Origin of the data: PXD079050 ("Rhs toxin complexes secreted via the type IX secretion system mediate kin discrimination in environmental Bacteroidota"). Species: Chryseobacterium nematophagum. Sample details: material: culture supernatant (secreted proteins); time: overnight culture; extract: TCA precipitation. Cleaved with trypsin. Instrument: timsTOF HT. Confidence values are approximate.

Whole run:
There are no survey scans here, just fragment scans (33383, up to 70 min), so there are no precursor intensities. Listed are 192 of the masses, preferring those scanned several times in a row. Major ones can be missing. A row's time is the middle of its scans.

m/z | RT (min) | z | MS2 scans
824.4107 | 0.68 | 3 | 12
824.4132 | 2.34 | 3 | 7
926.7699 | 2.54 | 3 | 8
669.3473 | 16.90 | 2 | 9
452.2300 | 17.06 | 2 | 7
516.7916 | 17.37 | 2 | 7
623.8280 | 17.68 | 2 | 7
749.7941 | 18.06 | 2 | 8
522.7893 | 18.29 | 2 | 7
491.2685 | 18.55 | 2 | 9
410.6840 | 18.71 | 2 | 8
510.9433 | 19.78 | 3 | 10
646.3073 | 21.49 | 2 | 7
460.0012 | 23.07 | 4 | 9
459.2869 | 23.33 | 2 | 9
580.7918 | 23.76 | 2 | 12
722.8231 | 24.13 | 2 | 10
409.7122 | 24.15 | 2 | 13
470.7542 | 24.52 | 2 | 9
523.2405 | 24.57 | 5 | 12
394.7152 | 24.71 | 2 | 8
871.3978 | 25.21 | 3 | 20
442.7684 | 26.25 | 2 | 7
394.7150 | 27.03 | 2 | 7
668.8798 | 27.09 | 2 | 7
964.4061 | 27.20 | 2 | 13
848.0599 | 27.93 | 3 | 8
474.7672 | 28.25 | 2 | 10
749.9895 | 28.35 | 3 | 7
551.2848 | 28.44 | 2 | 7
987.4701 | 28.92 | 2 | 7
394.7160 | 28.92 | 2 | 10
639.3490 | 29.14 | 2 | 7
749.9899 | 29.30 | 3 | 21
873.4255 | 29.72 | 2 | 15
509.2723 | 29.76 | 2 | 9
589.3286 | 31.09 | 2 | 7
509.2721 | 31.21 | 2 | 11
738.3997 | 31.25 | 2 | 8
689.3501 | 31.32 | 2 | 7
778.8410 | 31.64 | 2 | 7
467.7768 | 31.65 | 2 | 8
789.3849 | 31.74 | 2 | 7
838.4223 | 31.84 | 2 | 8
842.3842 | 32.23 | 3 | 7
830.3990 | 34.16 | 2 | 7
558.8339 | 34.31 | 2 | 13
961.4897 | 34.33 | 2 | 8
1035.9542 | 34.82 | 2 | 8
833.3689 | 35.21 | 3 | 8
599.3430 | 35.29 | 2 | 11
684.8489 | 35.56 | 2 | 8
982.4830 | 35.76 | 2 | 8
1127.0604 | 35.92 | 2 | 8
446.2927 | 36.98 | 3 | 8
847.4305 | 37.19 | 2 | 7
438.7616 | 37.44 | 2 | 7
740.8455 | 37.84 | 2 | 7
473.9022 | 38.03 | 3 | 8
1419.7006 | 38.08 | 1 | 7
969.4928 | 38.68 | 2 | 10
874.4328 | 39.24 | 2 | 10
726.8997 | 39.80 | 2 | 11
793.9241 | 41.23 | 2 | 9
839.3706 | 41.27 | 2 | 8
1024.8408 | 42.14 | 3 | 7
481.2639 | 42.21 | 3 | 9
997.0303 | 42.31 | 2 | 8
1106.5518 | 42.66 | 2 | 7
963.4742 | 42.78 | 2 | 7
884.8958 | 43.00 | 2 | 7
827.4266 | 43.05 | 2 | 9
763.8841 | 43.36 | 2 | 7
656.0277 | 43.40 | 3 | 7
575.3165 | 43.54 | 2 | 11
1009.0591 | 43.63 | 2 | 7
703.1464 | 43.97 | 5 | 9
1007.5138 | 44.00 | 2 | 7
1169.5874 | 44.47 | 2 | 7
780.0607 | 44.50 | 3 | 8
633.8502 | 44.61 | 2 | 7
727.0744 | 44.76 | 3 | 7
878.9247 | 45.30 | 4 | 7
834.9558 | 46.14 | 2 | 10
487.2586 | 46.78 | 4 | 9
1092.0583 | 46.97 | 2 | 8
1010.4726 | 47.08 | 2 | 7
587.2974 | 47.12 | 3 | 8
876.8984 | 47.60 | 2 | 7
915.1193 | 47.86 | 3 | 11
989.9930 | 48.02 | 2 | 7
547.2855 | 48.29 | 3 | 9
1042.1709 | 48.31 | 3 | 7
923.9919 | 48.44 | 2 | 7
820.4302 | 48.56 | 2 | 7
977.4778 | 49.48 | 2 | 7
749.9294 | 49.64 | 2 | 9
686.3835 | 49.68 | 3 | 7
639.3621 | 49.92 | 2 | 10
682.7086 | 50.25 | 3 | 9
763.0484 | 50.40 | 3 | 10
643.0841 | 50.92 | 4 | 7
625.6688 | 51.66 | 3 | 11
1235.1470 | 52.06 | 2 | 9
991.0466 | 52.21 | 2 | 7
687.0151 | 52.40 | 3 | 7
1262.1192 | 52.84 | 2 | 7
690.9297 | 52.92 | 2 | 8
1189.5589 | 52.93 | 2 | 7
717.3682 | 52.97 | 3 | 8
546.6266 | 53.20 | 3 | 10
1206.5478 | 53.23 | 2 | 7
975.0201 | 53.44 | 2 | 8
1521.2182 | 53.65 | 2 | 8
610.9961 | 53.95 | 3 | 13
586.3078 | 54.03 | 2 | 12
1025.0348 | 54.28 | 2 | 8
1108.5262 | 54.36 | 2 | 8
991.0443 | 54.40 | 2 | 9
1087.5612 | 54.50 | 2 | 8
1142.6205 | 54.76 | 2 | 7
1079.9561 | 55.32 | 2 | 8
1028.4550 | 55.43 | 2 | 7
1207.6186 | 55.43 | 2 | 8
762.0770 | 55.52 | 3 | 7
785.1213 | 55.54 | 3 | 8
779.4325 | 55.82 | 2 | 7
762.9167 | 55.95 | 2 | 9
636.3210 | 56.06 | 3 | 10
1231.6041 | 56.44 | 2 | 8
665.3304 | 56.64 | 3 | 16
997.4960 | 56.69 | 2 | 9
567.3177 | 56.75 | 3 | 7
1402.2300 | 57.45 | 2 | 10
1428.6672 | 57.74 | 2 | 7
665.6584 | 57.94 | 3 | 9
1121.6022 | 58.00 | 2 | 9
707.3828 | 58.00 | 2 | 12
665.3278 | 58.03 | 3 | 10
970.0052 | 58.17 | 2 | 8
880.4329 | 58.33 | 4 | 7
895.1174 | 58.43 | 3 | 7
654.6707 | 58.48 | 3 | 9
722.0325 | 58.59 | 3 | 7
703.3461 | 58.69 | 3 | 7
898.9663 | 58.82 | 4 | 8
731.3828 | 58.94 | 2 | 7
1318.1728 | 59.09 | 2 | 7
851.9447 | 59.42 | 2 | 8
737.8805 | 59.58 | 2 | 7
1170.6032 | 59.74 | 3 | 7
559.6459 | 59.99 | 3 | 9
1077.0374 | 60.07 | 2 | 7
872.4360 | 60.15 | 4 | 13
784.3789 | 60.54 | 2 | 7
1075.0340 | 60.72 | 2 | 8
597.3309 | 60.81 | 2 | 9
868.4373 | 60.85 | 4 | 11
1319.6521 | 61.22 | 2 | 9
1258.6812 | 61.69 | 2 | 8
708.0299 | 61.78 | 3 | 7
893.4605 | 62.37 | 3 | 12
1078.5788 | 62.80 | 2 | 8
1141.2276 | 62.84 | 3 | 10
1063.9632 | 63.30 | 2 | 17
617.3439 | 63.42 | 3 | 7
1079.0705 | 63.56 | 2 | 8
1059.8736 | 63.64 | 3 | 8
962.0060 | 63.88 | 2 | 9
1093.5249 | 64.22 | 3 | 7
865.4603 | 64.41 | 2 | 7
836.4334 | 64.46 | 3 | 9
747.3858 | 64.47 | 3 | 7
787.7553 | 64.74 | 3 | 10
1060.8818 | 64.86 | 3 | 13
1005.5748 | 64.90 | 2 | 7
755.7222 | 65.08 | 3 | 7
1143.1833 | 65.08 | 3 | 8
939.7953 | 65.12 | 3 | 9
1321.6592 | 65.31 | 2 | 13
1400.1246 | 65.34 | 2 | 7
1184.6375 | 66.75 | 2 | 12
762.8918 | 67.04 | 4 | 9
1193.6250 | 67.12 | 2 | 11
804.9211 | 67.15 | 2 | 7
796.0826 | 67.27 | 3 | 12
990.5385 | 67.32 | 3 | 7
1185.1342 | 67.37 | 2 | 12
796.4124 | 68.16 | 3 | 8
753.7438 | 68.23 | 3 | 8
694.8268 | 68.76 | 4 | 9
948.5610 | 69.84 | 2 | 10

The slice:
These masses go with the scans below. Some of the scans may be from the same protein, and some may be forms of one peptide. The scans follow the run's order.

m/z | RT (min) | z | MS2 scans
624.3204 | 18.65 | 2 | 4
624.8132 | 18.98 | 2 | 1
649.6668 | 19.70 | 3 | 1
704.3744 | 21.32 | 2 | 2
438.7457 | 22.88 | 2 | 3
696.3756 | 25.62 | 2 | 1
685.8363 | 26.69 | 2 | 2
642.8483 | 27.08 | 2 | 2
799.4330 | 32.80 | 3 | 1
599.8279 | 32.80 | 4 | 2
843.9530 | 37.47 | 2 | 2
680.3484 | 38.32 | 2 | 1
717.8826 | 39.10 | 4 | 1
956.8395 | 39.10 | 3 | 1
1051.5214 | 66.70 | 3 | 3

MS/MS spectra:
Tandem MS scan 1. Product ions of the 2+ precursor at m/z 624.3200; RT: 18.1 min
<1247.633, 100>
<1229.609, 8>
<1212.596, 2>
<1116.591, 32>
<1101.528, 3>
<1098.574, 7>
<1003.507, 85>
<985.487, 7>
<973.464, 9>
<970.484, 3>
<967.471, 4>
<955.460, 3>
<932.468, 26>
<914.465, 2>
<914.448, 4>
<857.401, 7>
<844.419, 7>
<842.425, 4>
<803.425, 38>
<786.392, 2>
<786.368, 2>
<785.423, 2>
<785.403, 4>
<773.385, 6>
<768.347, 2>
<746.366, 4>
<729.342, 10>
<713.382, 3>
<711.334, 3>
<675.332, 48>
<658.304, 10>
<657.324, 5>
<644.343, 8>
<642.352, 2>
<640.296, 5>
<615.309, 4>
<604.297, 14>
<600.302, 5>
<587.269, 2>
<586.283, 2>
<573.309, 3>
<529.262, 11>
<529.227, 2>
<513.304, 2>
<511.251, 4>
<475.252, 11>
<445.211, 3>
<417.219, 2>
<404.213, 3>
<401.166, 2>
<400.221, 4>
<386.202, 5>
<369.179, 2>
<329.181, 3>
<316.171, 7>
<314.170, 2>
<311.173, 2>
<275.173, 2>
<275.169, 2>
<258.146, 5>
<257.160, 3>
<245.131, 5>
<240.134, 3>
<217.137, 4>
Sequence: MLAEKAEAEQK
Match confidence: near certain, 99%
Peak assignments: y2 (275.173); y3 (404.213); y4 (475.252); y5 (604.297); y6 (675.332); y7 (803.425); y8 (932.468); y9 (1003.507); y10 (1116.591); b2 (245.131); b3 (316.171); b4 (445.211); b5 (573.309); b6 (644.343); b7 (773.385); b8 (844.419); b9 (973.464); b10 (1101.528); y2-H2O (257.160); y2-NH3 (258.146); y3-H2O (386.202); y5-H2O (586.283); y5-NH3 (587.269); y6-H2O (657.324); y6-NH3 (658.304); y7-H2O (785.423); y7-NH3 (786.392); y8-H2O (914.465); y9-H2O (985.487); y10-H2O (1098.574); b9-H2O (955.460); a2 (217.137); a4 (417.219); p-H2O²⁺ (615.309); p (1247.633); internal AEK-H2O (311.173); internal LAE (314.170); internal AEK (329.181); internal AEKA (400.221); internal AEAE (401.166)

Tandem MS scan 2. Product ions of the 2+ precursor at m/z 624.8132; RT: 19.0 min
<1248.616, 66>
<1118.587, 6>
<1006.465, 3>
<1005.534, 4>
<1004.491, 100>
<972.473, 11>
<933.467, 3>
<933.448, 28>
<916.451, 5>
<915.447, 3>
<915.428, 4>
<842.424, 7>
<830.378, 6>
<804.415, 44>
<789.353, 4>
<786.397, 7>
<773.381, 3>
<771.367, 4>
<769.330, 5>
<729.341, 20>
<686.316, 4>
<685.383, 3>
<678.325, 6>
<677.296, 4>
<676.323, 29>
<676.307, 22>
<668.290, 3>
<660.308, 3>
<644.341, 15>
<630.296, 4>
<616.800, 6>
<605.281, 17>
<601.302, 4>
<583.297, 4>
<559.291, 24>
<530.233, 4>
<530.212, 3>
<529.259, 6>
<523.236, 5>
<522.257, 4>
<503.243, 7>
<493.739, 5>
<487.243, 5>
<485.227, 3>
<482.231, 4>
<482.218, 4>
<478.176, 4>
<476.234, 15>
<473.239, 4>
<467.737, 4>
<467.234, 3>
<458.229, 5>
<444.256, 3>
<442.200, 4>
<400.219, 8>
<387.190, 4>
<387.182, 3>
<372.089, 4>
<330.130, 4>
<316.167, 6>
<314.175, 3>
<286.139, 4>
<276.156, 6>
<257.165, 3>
Against scan 1, the neutral mass is about 0.99 Da heavier. The peaks in common include scan 1's b3, b6 and b7. Moved by the same mass: scan 1's y2 to 276.156, y4 to 476.234, y5 to 605.281, y6 to 676.307, y7 to 804.415.
Sequence: MLAEKAEAEQ[Deamidated]K
Match confidence: near certain, 99%
Peak assignments: y2 (276.156); y4 (476.234); y5 (605.281); y6 (676.307); y7 (804.415); y8 (933.448); y8²⁺ (467.234); y9 (1004.491); y10²⁺ (559.291); b3 (316.167); b6 (644.341); b7 (773.381); b7²⁺ (387.190); b9²⁺ (487.243); y4-H2O (458.229); y7-H2O (786.397); y8-H2O (915.447); y9-H2O²⁺ (493.739); p (1248.616); internal EAE (330.130); internal AEKA (400.219)

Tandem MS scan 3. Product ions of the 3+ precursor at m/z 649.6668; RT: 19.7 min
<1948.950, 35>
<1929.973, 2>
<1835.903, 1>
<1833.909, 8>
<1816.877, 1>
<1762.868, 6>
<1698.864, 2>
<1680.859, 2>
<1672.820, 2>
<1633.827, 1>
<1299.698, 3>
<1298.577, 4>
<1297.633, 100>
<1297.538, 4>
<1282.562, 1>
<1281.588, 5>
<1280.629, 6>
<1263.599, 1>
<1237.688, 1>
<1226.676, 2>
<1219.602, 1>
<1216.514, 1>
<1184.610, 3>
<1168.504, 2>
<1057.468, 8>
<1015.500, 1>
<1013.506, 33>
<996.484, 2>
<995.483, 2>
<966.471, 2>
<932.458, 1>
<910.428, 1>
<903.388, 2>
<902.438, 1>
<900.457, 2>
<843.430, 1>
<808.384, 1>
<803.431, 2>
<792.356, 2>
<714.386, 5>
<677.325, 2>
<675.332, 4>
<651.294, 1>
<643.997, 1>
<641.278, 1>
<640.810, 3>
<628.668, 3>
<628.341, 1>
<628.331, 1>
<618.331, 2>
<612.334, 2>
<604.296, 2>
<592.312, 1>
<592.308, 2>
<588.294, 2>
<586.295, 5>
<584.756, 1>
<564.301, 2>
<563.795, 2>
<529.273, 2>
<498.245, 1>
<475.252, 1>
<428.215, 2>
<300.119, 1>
Relative to scan 1, the neutral mass is about 699.35 Da heavier. The peaks in common include that scan's y4, y5, y6 and y7. Shifted by that mass: that scan's b9 to 1672.820 (b15 here).
Sequence: IAEQNKM[Oxidation]LAEKAEAEQK
Match confidence: very likely, 90%
Peak assignments: y4 (475.252); y5 (604.296); y6 (675.332); y7 (803.431); y14 (1633.827); y15 (1762.868); y15³⁺ (588.294); y16 (1833.909); b15 (1672.820); y15-CH4SO (1698.864); y16-NH3 (1816.877); p-NH3³⁺ (643.997)

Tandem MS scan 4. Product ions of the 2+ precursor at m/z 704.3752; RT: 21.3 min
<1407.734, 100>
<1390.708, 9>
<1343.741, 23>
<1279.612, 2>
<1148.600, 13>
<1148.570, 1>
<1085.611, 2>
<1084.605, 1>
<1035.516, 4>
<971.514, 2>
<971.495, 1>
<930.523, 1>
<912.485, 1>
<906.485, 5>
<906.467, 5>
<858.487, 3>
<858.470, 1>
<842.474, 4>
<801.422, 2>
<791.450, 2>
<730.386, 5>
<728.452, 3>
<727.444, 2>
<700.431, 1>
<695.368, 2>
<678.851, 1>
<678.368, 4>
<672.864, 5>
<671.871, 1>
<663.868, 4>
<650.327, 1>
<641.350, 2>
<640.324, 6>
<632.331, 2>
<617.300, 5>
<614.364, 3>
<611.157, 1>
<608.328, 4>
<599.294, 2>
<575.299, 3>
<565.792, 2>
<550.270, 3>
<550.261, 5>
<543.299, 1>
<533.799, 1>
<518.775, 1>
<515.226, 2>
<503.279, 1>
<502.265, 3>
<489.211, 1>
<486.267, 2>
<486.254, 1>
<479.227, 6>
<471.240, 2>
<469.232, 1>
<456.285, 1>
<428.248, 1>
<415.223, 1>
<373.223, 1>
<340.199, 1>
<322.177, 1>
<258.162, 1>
Sequence: KMLEDLKAGM[Oxidation]QK
Match confidence: near certain, 99%
Peak assignments: y4 (479.227); y5 (550.270); y6 (678.368); y7 (791.450); y8 (906.467); y9 (1035.516); y10 (1148.600); y11²⁺ (640.324); b3 (373.223); b4 (502.265); b5 (617.300); b6 (730.386); b7 (858.470); y5-CH4SO (486.267); y6-CH4SO (614.364); y7-CH4SO (727.444); y8-CH4SO (842.474); y9-CH4SO (971.514); y10-CH4SO (1084.605); y10-H2O²⁺ (565.792); y11-CH4SO²⁺ (608.328); b5-H2O (599.294); b8-NH3 (912.485); p-H2O²⁺ (695.368); p (1407.734); internal DLKA (428.248); internal EDLK (486.254)

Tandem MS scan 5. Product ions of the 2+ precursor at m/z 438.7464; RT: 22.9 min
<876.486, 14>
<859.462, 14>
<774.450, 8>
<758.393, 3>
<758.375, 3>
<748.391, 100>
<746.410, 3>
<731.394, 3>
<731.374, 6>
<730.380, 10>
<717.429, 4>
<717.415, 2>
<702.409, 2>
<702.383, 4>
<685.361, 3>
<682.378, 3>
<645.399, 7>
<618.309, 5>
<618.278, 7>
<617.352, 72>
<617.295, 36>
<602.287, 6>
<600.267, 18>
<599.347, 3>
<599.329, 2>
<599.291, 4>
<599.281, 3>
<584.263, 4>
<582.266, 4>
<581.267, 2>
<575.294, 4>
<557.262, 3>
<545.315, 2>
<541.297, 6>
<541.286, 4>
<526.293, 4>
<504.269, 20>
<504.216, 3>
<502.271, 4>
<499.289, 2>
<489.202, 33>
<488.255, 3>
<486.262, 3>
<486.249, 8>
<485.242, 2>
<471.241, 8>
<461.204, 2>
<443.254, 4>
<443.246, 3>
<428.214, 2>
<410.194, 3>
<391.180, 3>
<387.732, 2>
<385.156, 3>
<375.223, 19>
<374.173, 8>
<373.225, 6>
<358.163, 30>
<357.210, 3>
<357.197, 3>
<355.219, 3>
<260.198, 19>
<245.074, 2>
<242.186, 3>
Compared with scan 4, this peptide measures about 531.26 Da lighter. Recurring here: that scan's b3, b4, b5 and b6. Shifted by that mass: scan 4's y7 to 260.198 (y2 here), y9 to 504.269 (y4 here), y10 to 617.352 (y5 here).
Sequence: KMLEDLK
Match confidence: near certain, 99%
Peak assignments: y2 (260.198); y3 (375.223); y4 (504.269); y5 (617.352); y6 (748.391); b3 (373.225); b4 (502.271); b5 (617.295); b6 (730.380); y2-H2O (242.186); y3-H2O (357.210); y4-H2O (486.262); y5-H2O (599.347); y6-NH3 (731.374); b3-H2O (355.219); b4-NH3 (485.242); b5-H2O (599.281); b5-NH3 (600.267); a6 (702.383); p (876.486); internal ED (245.074); internal LED (358.163); internal MLE (374.173); internal MLED (489.202)

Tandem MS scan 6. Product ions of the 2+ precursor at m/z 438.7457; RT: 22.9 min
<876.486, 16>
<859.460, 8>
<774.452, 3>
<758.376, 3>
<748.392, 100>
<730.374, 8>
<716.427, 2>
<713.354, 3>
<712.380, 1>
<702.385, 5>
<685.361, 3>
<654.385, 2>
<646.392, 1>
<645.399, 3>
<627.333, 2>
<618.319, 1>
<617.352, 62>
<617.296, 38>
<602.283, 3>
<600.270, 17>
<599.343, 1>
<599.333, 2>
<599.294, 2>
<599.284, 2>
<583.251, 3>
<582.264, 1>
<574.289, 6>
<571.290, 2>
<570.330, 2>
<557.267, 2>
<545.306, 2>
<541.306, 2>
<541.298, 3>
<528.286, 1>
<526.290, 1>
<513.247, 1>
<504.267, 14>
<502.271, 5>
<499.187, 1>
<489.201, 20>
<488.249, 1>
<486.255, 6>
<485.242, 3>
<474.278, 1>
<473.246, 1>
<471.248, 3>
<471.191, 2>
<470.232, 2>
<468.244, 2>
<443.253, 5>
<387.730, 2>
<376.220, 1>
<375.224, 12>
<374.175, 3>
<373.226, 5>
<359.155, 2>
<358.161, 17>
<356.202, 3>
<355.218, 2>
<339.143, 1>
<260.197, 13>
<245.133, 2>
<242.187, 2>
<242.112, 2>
The same precursor as scan 5 and at about the same time. Recurring here: scan 5's b4, b5, b6, y2, y3, y4, y5 and y6.
Sequence: KMLEDLK
Match confidence: near certain, 99%
Peak assignments: y2 (260.197); y3 (375.224); y4 (504.267); y5 (617.352); y6 (748.392); b3 (373.226); b4 (502.271); b5 (617.296); b6 (730.374); y2-H2O (242.187); y4-H2O (486.255); y5-H2O (599.343); b3-H2O (355.218); b3-NH3 (356.202); b4-NH3 (485.242); b5-H2O (599.284); b5-NH3 (600.270); b6-NH3 (713.354); a4 (474.278); a6 (702.385); p (876.486); internal ML (245.133); internal LED (358.161); internal MLE (374.175); internal LEDL (471.248); internal MLED (489.201)

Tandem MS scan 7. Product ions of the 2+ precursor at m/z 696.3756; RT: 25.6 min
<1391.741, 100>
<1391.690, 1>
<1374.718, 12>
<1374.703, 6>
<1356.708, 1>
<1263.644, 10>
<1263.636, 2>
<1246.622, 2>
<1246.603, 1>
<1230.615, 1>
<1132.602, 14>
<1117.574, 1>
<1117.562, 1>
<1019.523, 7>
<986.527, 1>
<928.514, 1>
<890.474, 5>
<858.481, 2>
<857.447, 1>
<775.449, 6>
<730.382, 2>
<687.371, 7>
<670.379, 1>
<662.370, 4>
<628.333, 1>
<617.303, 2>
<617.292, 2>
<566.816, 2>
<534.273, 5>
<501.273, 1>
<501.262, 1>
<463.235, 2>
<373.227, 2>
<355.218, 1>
Relative to scan 4, this peptide measures about 16.00 Da lighter. The peaks in common include scan 4's b3, b5, b6 and b7. Shifted by that mass: scan 4's y4 to 463.235, y5 to 534.273, y6 to 662.370, y7 to 775.449, y8 to 890.474.
Sequence: KMLEDLKAGMQK
Match confidence: near certain, 99%
Peak assignments: y4 (463.235); y5 (534.273); y6 (662.370); y7 (775.449); y8 (890.474); y9 (1019.523); y10 (1132.602); y10²⁺ (566.816); y11 (1263.644); b3 (373.227); b5 (617.292); b6 (730.382); b7 (858.481); b9 (986.527); b10 (1117.574); y9-H2O²⁺ (501.262); y11-NH3 (1246.622); b3-H2O (355.218); p-H2O²⁺ (687.371); p (1391.741)

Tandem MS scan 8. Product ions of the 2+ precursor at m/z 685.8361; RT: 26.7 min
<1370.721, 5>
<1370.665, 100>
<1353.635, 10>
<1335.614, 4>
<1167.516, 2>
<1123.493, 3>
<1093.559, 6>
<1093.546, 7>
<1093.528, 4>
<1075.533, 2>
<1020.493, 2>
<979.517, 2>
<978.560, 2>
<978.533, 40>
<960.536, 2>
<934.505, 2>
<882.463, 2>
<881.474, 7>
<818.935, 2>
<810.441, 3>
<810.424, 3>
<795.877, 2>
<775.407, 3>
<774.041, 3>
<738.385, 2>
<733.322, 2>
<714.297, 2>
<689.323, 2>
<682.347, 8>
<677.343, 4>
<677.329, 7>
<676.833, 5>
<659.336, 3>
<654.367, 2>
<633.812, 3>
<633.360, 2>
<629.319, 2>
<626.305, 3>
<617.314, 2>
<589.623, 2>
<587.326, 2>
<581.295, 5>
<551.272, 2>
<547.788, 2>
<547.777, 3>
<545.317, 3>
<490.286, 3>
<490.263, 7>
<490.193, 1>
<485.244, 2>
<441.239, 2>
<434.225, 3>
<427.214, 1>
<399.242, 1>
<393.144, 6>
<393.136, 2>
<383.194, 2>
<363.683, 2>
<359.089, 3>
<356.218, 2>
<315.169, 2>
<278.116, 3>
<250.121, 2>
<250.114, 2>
Sequence: NYDPAKTFTEGK
Match confidence: near certain, 99%
Peak assignments: y4 (434.225); y5 (581.295); y6 (682.347); y7 (810.441); y8 (881.474); y8²⁺ (441.239); y9 (978.533); y10 (1093.559); b2 (278.116); b3 (393.144); b4 (490.193); b6 (689.323); b10 (1167.516); y3-H2O (315.169); y10-H2O (1075.533); b9-H2O (1020.493); a2 (250.121); p-H2O²⁺ (676.833); p-NH3²⁺ (677.329); p (1370.665)

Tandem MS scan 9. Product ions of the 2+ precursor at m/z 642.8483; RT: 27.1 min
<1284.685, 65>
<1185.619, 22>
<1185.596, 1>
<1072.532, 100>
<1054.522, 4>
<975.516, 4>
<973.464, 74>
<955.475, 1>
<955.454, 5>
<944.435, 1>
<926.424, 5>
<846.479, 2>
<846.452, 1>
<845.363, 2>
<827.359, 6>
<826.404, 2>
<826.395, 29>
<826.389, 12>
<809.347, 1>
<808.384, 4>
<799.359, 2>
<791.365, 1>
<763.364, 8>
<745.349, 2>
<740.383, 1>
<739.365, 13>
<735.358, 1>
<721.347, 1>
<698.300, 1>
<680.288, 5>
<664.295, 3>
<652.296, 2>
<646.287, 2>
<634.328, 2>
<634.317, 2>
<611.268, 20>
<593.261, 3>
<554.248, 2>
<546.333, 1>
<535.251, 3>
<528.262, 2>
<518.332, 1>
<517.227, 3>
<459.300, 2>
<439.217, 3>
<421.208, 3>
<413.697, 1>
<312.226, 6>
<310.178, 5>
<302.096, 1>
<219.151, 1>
Sequence: VIVFSKGDEYK
Match confidence: near certain, 99%
Peak assignments: y2 (310.178); y3 (439.217); y4 (554.248); y5 (611.268); y6 (739.365); y7 (826.395); y7²⁺ (413.697); y8 (973.464); y9 (1072.532); y10 (1185.619); b3 (312.226); b4 (459.300); b5 (546.333); b8 (846.479); b9 (975.516); y3-H2O (421.208); y5-H2O (593.261); y6-H2O (721.347); y7-H2O (808.384); y8-H2O (955.454); y9-H2O (1054.522); y9-NH3²⁺ (528.262); a5 (518.332); p-NH3²⁺ (634.328); p (1284.685); internal GDE (302.096)

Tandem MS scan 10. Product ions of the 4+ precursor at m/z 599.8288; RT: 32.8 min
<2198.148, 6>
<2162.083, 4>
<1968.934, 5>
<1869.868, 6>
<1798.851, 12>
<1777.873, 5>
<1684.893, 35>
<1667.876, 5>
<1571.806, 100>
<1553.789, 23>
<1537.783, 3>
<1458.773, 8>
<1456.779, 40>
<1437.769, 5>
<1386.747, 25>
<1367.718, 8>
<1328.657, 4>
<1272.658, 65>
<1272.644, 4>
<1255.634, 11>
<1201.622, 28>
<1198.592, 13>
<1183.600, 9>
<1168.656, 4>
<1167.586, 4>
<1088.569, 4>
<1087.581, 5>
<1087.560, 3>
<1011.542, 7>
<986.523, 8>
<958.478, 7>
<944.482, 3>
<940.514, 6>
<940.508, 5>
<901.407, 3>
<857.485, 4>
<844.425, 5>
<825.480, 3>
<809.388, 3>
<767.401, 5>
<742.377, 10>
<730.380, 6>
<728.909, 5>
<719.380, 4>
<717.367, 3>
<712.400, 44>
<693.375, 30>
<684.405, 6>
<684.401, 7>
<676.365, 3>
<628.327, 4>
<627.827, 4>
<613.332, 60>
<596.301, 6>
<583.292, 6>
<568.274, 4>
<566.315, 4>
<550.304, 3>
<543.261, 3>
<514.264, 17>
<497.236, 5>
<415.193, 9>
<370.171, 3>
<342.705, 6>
Sequence: VVKGNDVIDAIANTEKGANDKPK
Match confidence: near certain, 99%
Peak assignments: y8 (857.485); y9 (986.523); y10 (1087.581); y11 (1201.622); y12 (1272.658); y13²⁺ (693.375); y14 (1456.779); y15 (1571.806); y16 (1684.893); y21 (2198.148); b6 (613.332); b7 (712.400); b8 (825.480); b9 (940.508); b10 (1011.542); y11-H2O (1183.600); y12-NH3 (1255.634); y12-H2O²⁺ (627.827); y15-H2O (1553.789); b6-NH3 (596.301); a7 (684.405); internal KGND (415.193); y12-H2O²⁺ M+1 (628.327)

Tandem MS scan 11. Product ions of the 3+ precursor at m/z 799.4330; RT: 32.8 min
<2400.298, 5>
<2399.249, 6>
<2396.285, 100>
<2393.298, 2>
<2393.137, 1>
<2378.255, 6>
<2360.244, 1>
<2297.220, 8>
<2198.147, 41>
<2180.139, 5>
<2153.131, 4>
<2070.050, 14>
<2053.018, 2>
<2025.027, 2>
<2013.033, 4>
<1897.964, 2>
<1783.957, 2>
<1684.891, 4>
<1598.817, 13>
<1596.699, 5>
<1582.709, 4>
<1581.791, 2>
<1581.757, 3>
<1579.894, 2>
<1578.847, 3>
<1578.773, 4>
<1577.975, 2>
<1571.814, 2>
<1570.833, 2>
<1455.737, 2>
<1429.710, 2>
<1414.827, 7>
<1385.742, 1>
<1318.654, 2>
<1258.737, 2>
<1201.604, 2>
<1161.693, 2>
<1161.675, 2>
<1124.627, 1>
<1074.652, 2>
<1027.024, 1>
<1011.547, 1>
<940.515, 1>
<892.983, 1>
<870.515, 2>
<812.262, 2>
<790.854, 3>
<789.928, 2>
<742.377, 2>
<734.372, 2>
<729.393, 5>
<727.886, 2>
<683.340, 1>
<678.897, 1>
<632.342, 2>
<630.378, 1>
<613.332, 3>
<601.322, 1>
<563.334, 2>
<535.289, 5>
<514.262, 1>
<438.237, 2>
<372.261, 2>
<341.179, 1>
Same neutral mass as scan 10, at another charge and at about the same time. Shared peaks include that scan's b6, b9, b10, y15, y16 and y21.
Sequence: VVKGNDVIDAIANTEKGANDKPK
Match confidence: near certain, 99%
Peak assignments: y3 (372.261); y7 (729.393); y13 (1385.742); y15 (1571.814); y16 (1684.891); y17 (1783.957); y19 (2013.033); y20 (2070.050); y21 (2198.147); y22 (2297.220); b6 (613.332); b9 (940.515); b10 (1011.547); b11 (1124.627); b20 (2025.027); b21 (2153.131); y10-H2O²⁺ (535.289); y20-NH3 (2053.018); y20-NH3²⁺ (1027.024); y21-H2O (2180.139); p (2396.285)

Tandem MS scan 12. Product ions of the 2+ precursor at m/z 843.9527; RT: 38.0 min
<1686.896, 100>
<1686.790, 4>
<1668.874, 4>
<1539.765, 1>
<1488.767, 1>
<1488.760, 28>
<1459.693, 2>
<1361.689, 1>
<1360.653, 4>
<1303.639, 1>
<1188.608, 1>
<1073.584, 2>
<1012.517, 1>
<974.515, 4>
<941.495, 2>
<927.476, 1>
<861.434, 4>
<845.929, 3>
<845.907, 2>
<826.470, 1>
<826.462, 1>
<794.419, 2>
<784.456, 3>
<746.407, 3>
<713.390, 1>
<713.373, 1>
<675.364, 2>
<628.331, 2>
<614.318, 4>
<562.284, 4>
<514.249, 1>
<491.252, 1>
Compared with scan 11, the neutral mass is about 709.39 Da lighter. Moved by the same mass: scan 11's y19 to 1303.639 (y12 here), y20 to 1360.653 (y13 here), y21 to 1488.760 (y14 here).
Sequence: VVKGN[Deamidated]DVIDAIANTEK
Match confidence: near certain, 99%
Peak assignments: y4 (491.252); y5 (562.284); y6 (675.364); y7 (746.407); y8 (861.434); y9 (974.515); y10 (1073.584); y11 (1188.608); y12 (1303.639); y13 (1360.653); y14 (1488.760); y15²⁺ (794.419); b6 (614.318); b7 (713.390); b8 (826.470); b9 (941.495); p (1686.896)

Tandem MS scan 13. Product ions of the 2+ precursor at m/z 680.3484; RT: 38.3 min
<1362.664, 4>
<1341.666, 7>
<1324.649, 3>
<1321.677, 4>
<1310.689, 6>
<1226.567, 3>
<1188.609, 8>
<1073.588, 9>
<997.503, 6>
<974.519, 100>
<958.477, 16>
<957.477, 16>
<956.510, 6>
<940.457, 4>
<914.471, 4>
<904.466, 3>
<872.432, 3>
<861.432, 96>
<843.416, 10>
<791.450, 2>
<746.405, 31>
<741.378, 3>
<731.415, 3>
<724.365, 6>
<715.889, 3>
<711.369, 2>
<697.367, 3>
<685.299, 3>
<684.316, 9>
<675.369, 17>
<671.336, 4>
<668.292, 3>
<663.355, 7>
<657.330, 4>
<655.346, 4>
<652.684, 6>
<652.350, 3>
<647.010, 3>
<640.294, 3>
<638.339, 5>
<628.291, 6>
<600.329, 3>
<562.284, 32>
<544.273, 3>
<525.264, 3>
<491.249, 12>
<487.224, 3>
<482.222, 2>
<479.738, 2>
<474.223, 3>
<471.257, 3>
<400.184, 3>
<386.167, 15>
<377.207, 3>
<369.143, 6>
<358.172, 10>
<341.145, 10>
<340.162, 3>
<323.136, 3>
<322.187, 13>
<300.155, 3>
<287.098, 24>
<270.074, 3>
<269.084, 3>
Compared with scan 12, this peptide measures about 327.21 Da lighter. Shared peaks include that scan's y4, y5, y6, y7, y8, y9, y10 and y11.
Sequence: GNDVIDAIANTEK
Match confidence: near certain, 99%
Peak assignments: y3 (377.207); y4 (491.249); y5 (562.284); y6 (675.369); y7 (746.405); y8 (861.432); y9 (974.519); y10 (1073.588); y11 (1188.609); b3 (287.098); b4 (386.167); y4-NH3 (474.223); y5-H2O (544.273); y8-H2O (843.416); y9-H2O (956.510); b3-H2O (269.084); b3-NH3 (270.074); b4-NH3 (369.143); b5-NH3 (482.222); b7-NH3 (668.292); a4 (358.172); p-H2O²⁺ (671.336); internal IDA (300.155)

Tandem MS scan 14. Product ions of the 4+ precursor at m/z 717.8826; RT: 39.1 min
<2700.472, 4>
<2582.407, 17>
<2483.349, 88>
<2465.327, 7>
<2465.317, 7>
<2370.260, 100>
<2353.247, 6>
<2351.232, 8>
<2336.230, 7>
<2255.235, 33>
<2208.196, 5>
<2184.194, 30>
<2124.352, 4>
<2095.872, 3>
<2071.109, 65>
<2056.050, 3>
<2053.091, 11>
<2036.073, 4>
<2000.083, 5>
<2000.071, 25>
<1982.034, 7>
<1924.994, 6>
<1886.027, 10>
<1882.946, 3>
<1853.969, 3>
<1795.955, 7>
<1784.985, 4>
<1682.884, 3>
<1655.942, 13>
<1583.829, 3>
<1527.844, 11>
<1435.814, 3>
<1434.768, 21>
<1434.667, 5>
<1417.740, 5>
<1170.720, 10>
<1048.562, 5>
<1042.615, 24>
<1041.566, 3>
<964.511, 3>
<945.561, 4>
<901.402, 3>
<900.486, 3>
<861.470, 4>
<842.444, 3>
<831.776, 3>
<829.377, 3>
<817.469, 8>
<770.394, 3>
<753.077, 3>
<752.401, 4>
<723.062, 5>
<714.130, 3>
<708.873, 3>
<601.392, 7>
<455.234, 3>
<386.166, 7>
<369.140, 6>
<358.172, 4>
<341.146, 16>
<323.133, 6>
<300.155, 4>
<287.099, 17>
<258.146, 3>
Relative to scan 13, the neutral mass is about 1508.82 Da heavier. The peaks in common include scan 13's b3 and b4. Moved by the same mass: scan 13's y3 to 1886.027 (y17 here), y4 to 2000.071 (y18 here), y5 to 2071.109 (y19 here), y6 to 2184.194 (y20 here), y7 to 2255.235 (y21 here).
Sequence: GNDVIDAIANTEKGANDKPKTDIVLEK
Match confidence: near certain, 99%
Peak assignments: y5 (601.392); y7 (817.469); y8 (945.561); y9 (1042.615); y10 (1170.720); y14 (1527.844); y15 (1655.942); y16 (1784.985); y17 (1886.027); y18 (2000.071); y19 (2071.109); y20 (2184.194); y21 (2255.235); y22 (2370.260); y23 (2483.349); y24 (2582.407); y24³⁺ (861.470); b3 (287.099); b4 (386.166); y2-H2O (258.146); y18-H2O (1982.034); y19-H2O (2053.091); y22-NH3 (2353.247); y23-H2O (2465.327); b4-NH3 (369.140); a4 (358.172); internal IDA (300.155)

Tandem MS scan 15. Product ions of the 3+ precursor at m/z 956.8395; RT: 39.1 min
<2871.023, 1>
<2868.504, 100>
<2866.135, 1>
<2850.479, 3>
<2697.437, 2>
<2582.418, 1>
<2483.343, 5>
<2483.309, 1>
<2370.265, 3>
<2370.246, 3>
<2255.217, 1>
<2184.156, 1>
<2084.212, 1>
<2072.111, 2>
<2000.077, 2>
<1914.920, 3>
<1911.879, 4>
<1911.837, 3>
The same neutral mass as scan 14, at another charge and at about the same time. The peaks in common include that scan's y18, y20, y21, y22, y23 and y24.
Sequence: GNDVIDAIANTEKGANDKPKTDIVLEK
Match confidence: very likely, 90%
Peak assignments: y18 (2000.077); y20 (2184.156); y21 (2255.217); y22 (2370.246); y23 (2483.343); y24 (2582.418); y25 (2697.437); p (2868.504)

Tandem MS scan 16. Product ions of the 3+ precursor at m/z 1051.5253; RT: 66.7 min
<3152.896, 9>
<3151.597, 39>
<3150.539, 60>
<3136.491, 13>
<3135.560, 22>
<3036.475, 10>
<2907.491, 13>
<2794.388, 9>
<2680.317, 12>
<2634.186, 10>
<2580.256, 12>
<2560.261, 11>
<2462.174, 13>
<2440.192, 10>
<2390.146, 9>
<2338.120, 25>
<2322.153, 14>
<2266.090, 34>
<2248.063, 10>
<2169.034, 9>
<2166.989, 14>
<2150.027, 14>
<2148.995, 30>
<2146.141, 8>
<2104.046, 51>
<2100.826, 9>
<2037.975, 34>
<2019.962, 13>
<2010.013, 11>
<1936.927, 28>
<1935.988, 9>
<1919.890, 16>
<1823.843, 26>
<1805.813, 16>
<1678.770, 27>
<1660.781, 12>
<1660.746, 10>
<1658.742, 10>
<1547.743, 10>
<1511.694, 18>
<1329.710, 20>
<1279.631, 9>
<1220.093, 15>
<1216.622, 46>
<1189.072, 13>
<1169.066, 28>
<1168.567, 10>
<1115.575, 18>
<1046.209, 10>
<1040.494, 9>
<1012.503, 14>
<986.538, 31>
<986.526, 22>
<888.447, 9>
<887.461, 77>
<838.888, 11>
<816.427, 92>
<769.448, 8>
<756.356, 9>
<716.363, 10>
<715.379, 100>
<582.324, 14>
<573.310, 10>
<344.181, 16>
Sequence: GILSMANSGPNTNGSQFFITEVATPWLDGK
Match confidence: very likely, 90%
Peak assignments: y6 (715.379); y7 (816.427); y8 (887.461); y9 (986.526); y10 (1115.575); y11 (1216.622); y12 (1329.710); y18 (2010.013); y21 (2322.153); y24 (2580.256); b6 (573.310); b18 (1823.843); b19 (1936.927); b20 (2037.975); b22 (2266.090); b16-H2O (1511.694); b19-NH3 (1919.890); b20-H2O (2019.962); b21-H2O (2148.995); b22-H2O (2248.063); internal ITE (344.181)

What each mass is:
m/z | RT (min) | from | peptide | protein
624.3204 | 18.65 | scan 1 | MLAEKAEAEQK | peptidylprolyl isomerase (A0A3M7LFE4)
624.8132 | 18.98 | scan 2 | MLAEKAEAEQ[Deamidated]K | peptidylprolyl isomerase (A0A3M7LFE4)
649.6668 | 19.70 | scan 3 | IAEQNKM[Oxidation]LAEKAEAEQK | peptidylprolyl isomerase (A0A3M7LFE4)
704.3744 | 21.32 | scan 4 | KMLEDLKAGM[Oxidation]QK | peptidylprolyl isomerase (A0A3M7LFE4)
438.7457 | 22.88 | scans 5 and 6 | KMLEDLK | peptidylprolyl isomerase (A0A3M7LFE4)
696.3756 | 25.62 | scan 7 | KMLEDLKAGMQK | peptidylprolyl isomerase (A0A3M7LFE4)
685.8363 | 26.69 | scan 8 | NYDPAKTFTEGK | peptidylprolyl isomerase (A0A3M7LFE4)
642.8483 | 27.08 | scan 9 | VIVFSKGDEYK | peptidylprolyl isomerase (A0A3M7LFE4)
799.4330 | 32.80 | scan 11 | VVKGNDVIDAIANTEKGANDKPK | peptidylprolyl isomerase (A0A3M7LFE4)
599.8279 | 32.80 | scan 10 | VVKGNDVIDAIANTEKGANDKPK | peptidylprolyl isomerase (A0A3M7LFE4)
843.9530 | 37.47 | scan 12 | VVKGN[Deamidated]DVIDAIANTEK | peptidylprolyl isomerase (A0A3M7LFE4)
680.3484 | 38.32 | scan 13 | GNDVIDAIANTEK | peptidylprolyl isomerase (A0A3M7LFE4)
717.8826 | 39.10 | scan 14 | GNDVIDAIANTEKGANDKPKTDIVLEK | peptidylprolyl isomerase (A0A3M7LFE4)
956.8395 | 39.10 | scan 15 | GNDVIDAIANTEKGANDKPKTDIVLEK | peptidylprolyl isomerase (A0A3M7LFE4)
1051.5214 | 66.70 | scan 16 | GILSMANSGPNTNGSQFFITEVATPWLDGK | peptidylprolyl isomerase (A0A3M7LFE4)

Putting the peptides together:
- Scans 1, 2, 3, 4, 5, 6, 7, 8, 9, 10, 11, 12, 13, 14, 15 and 16: 11 peptides of peptidylprolyl isomerase (D1632_09790, A0A3M7LFE4). These scans cover residues 115-144, 151-203 and 206-234 of its 343 residues.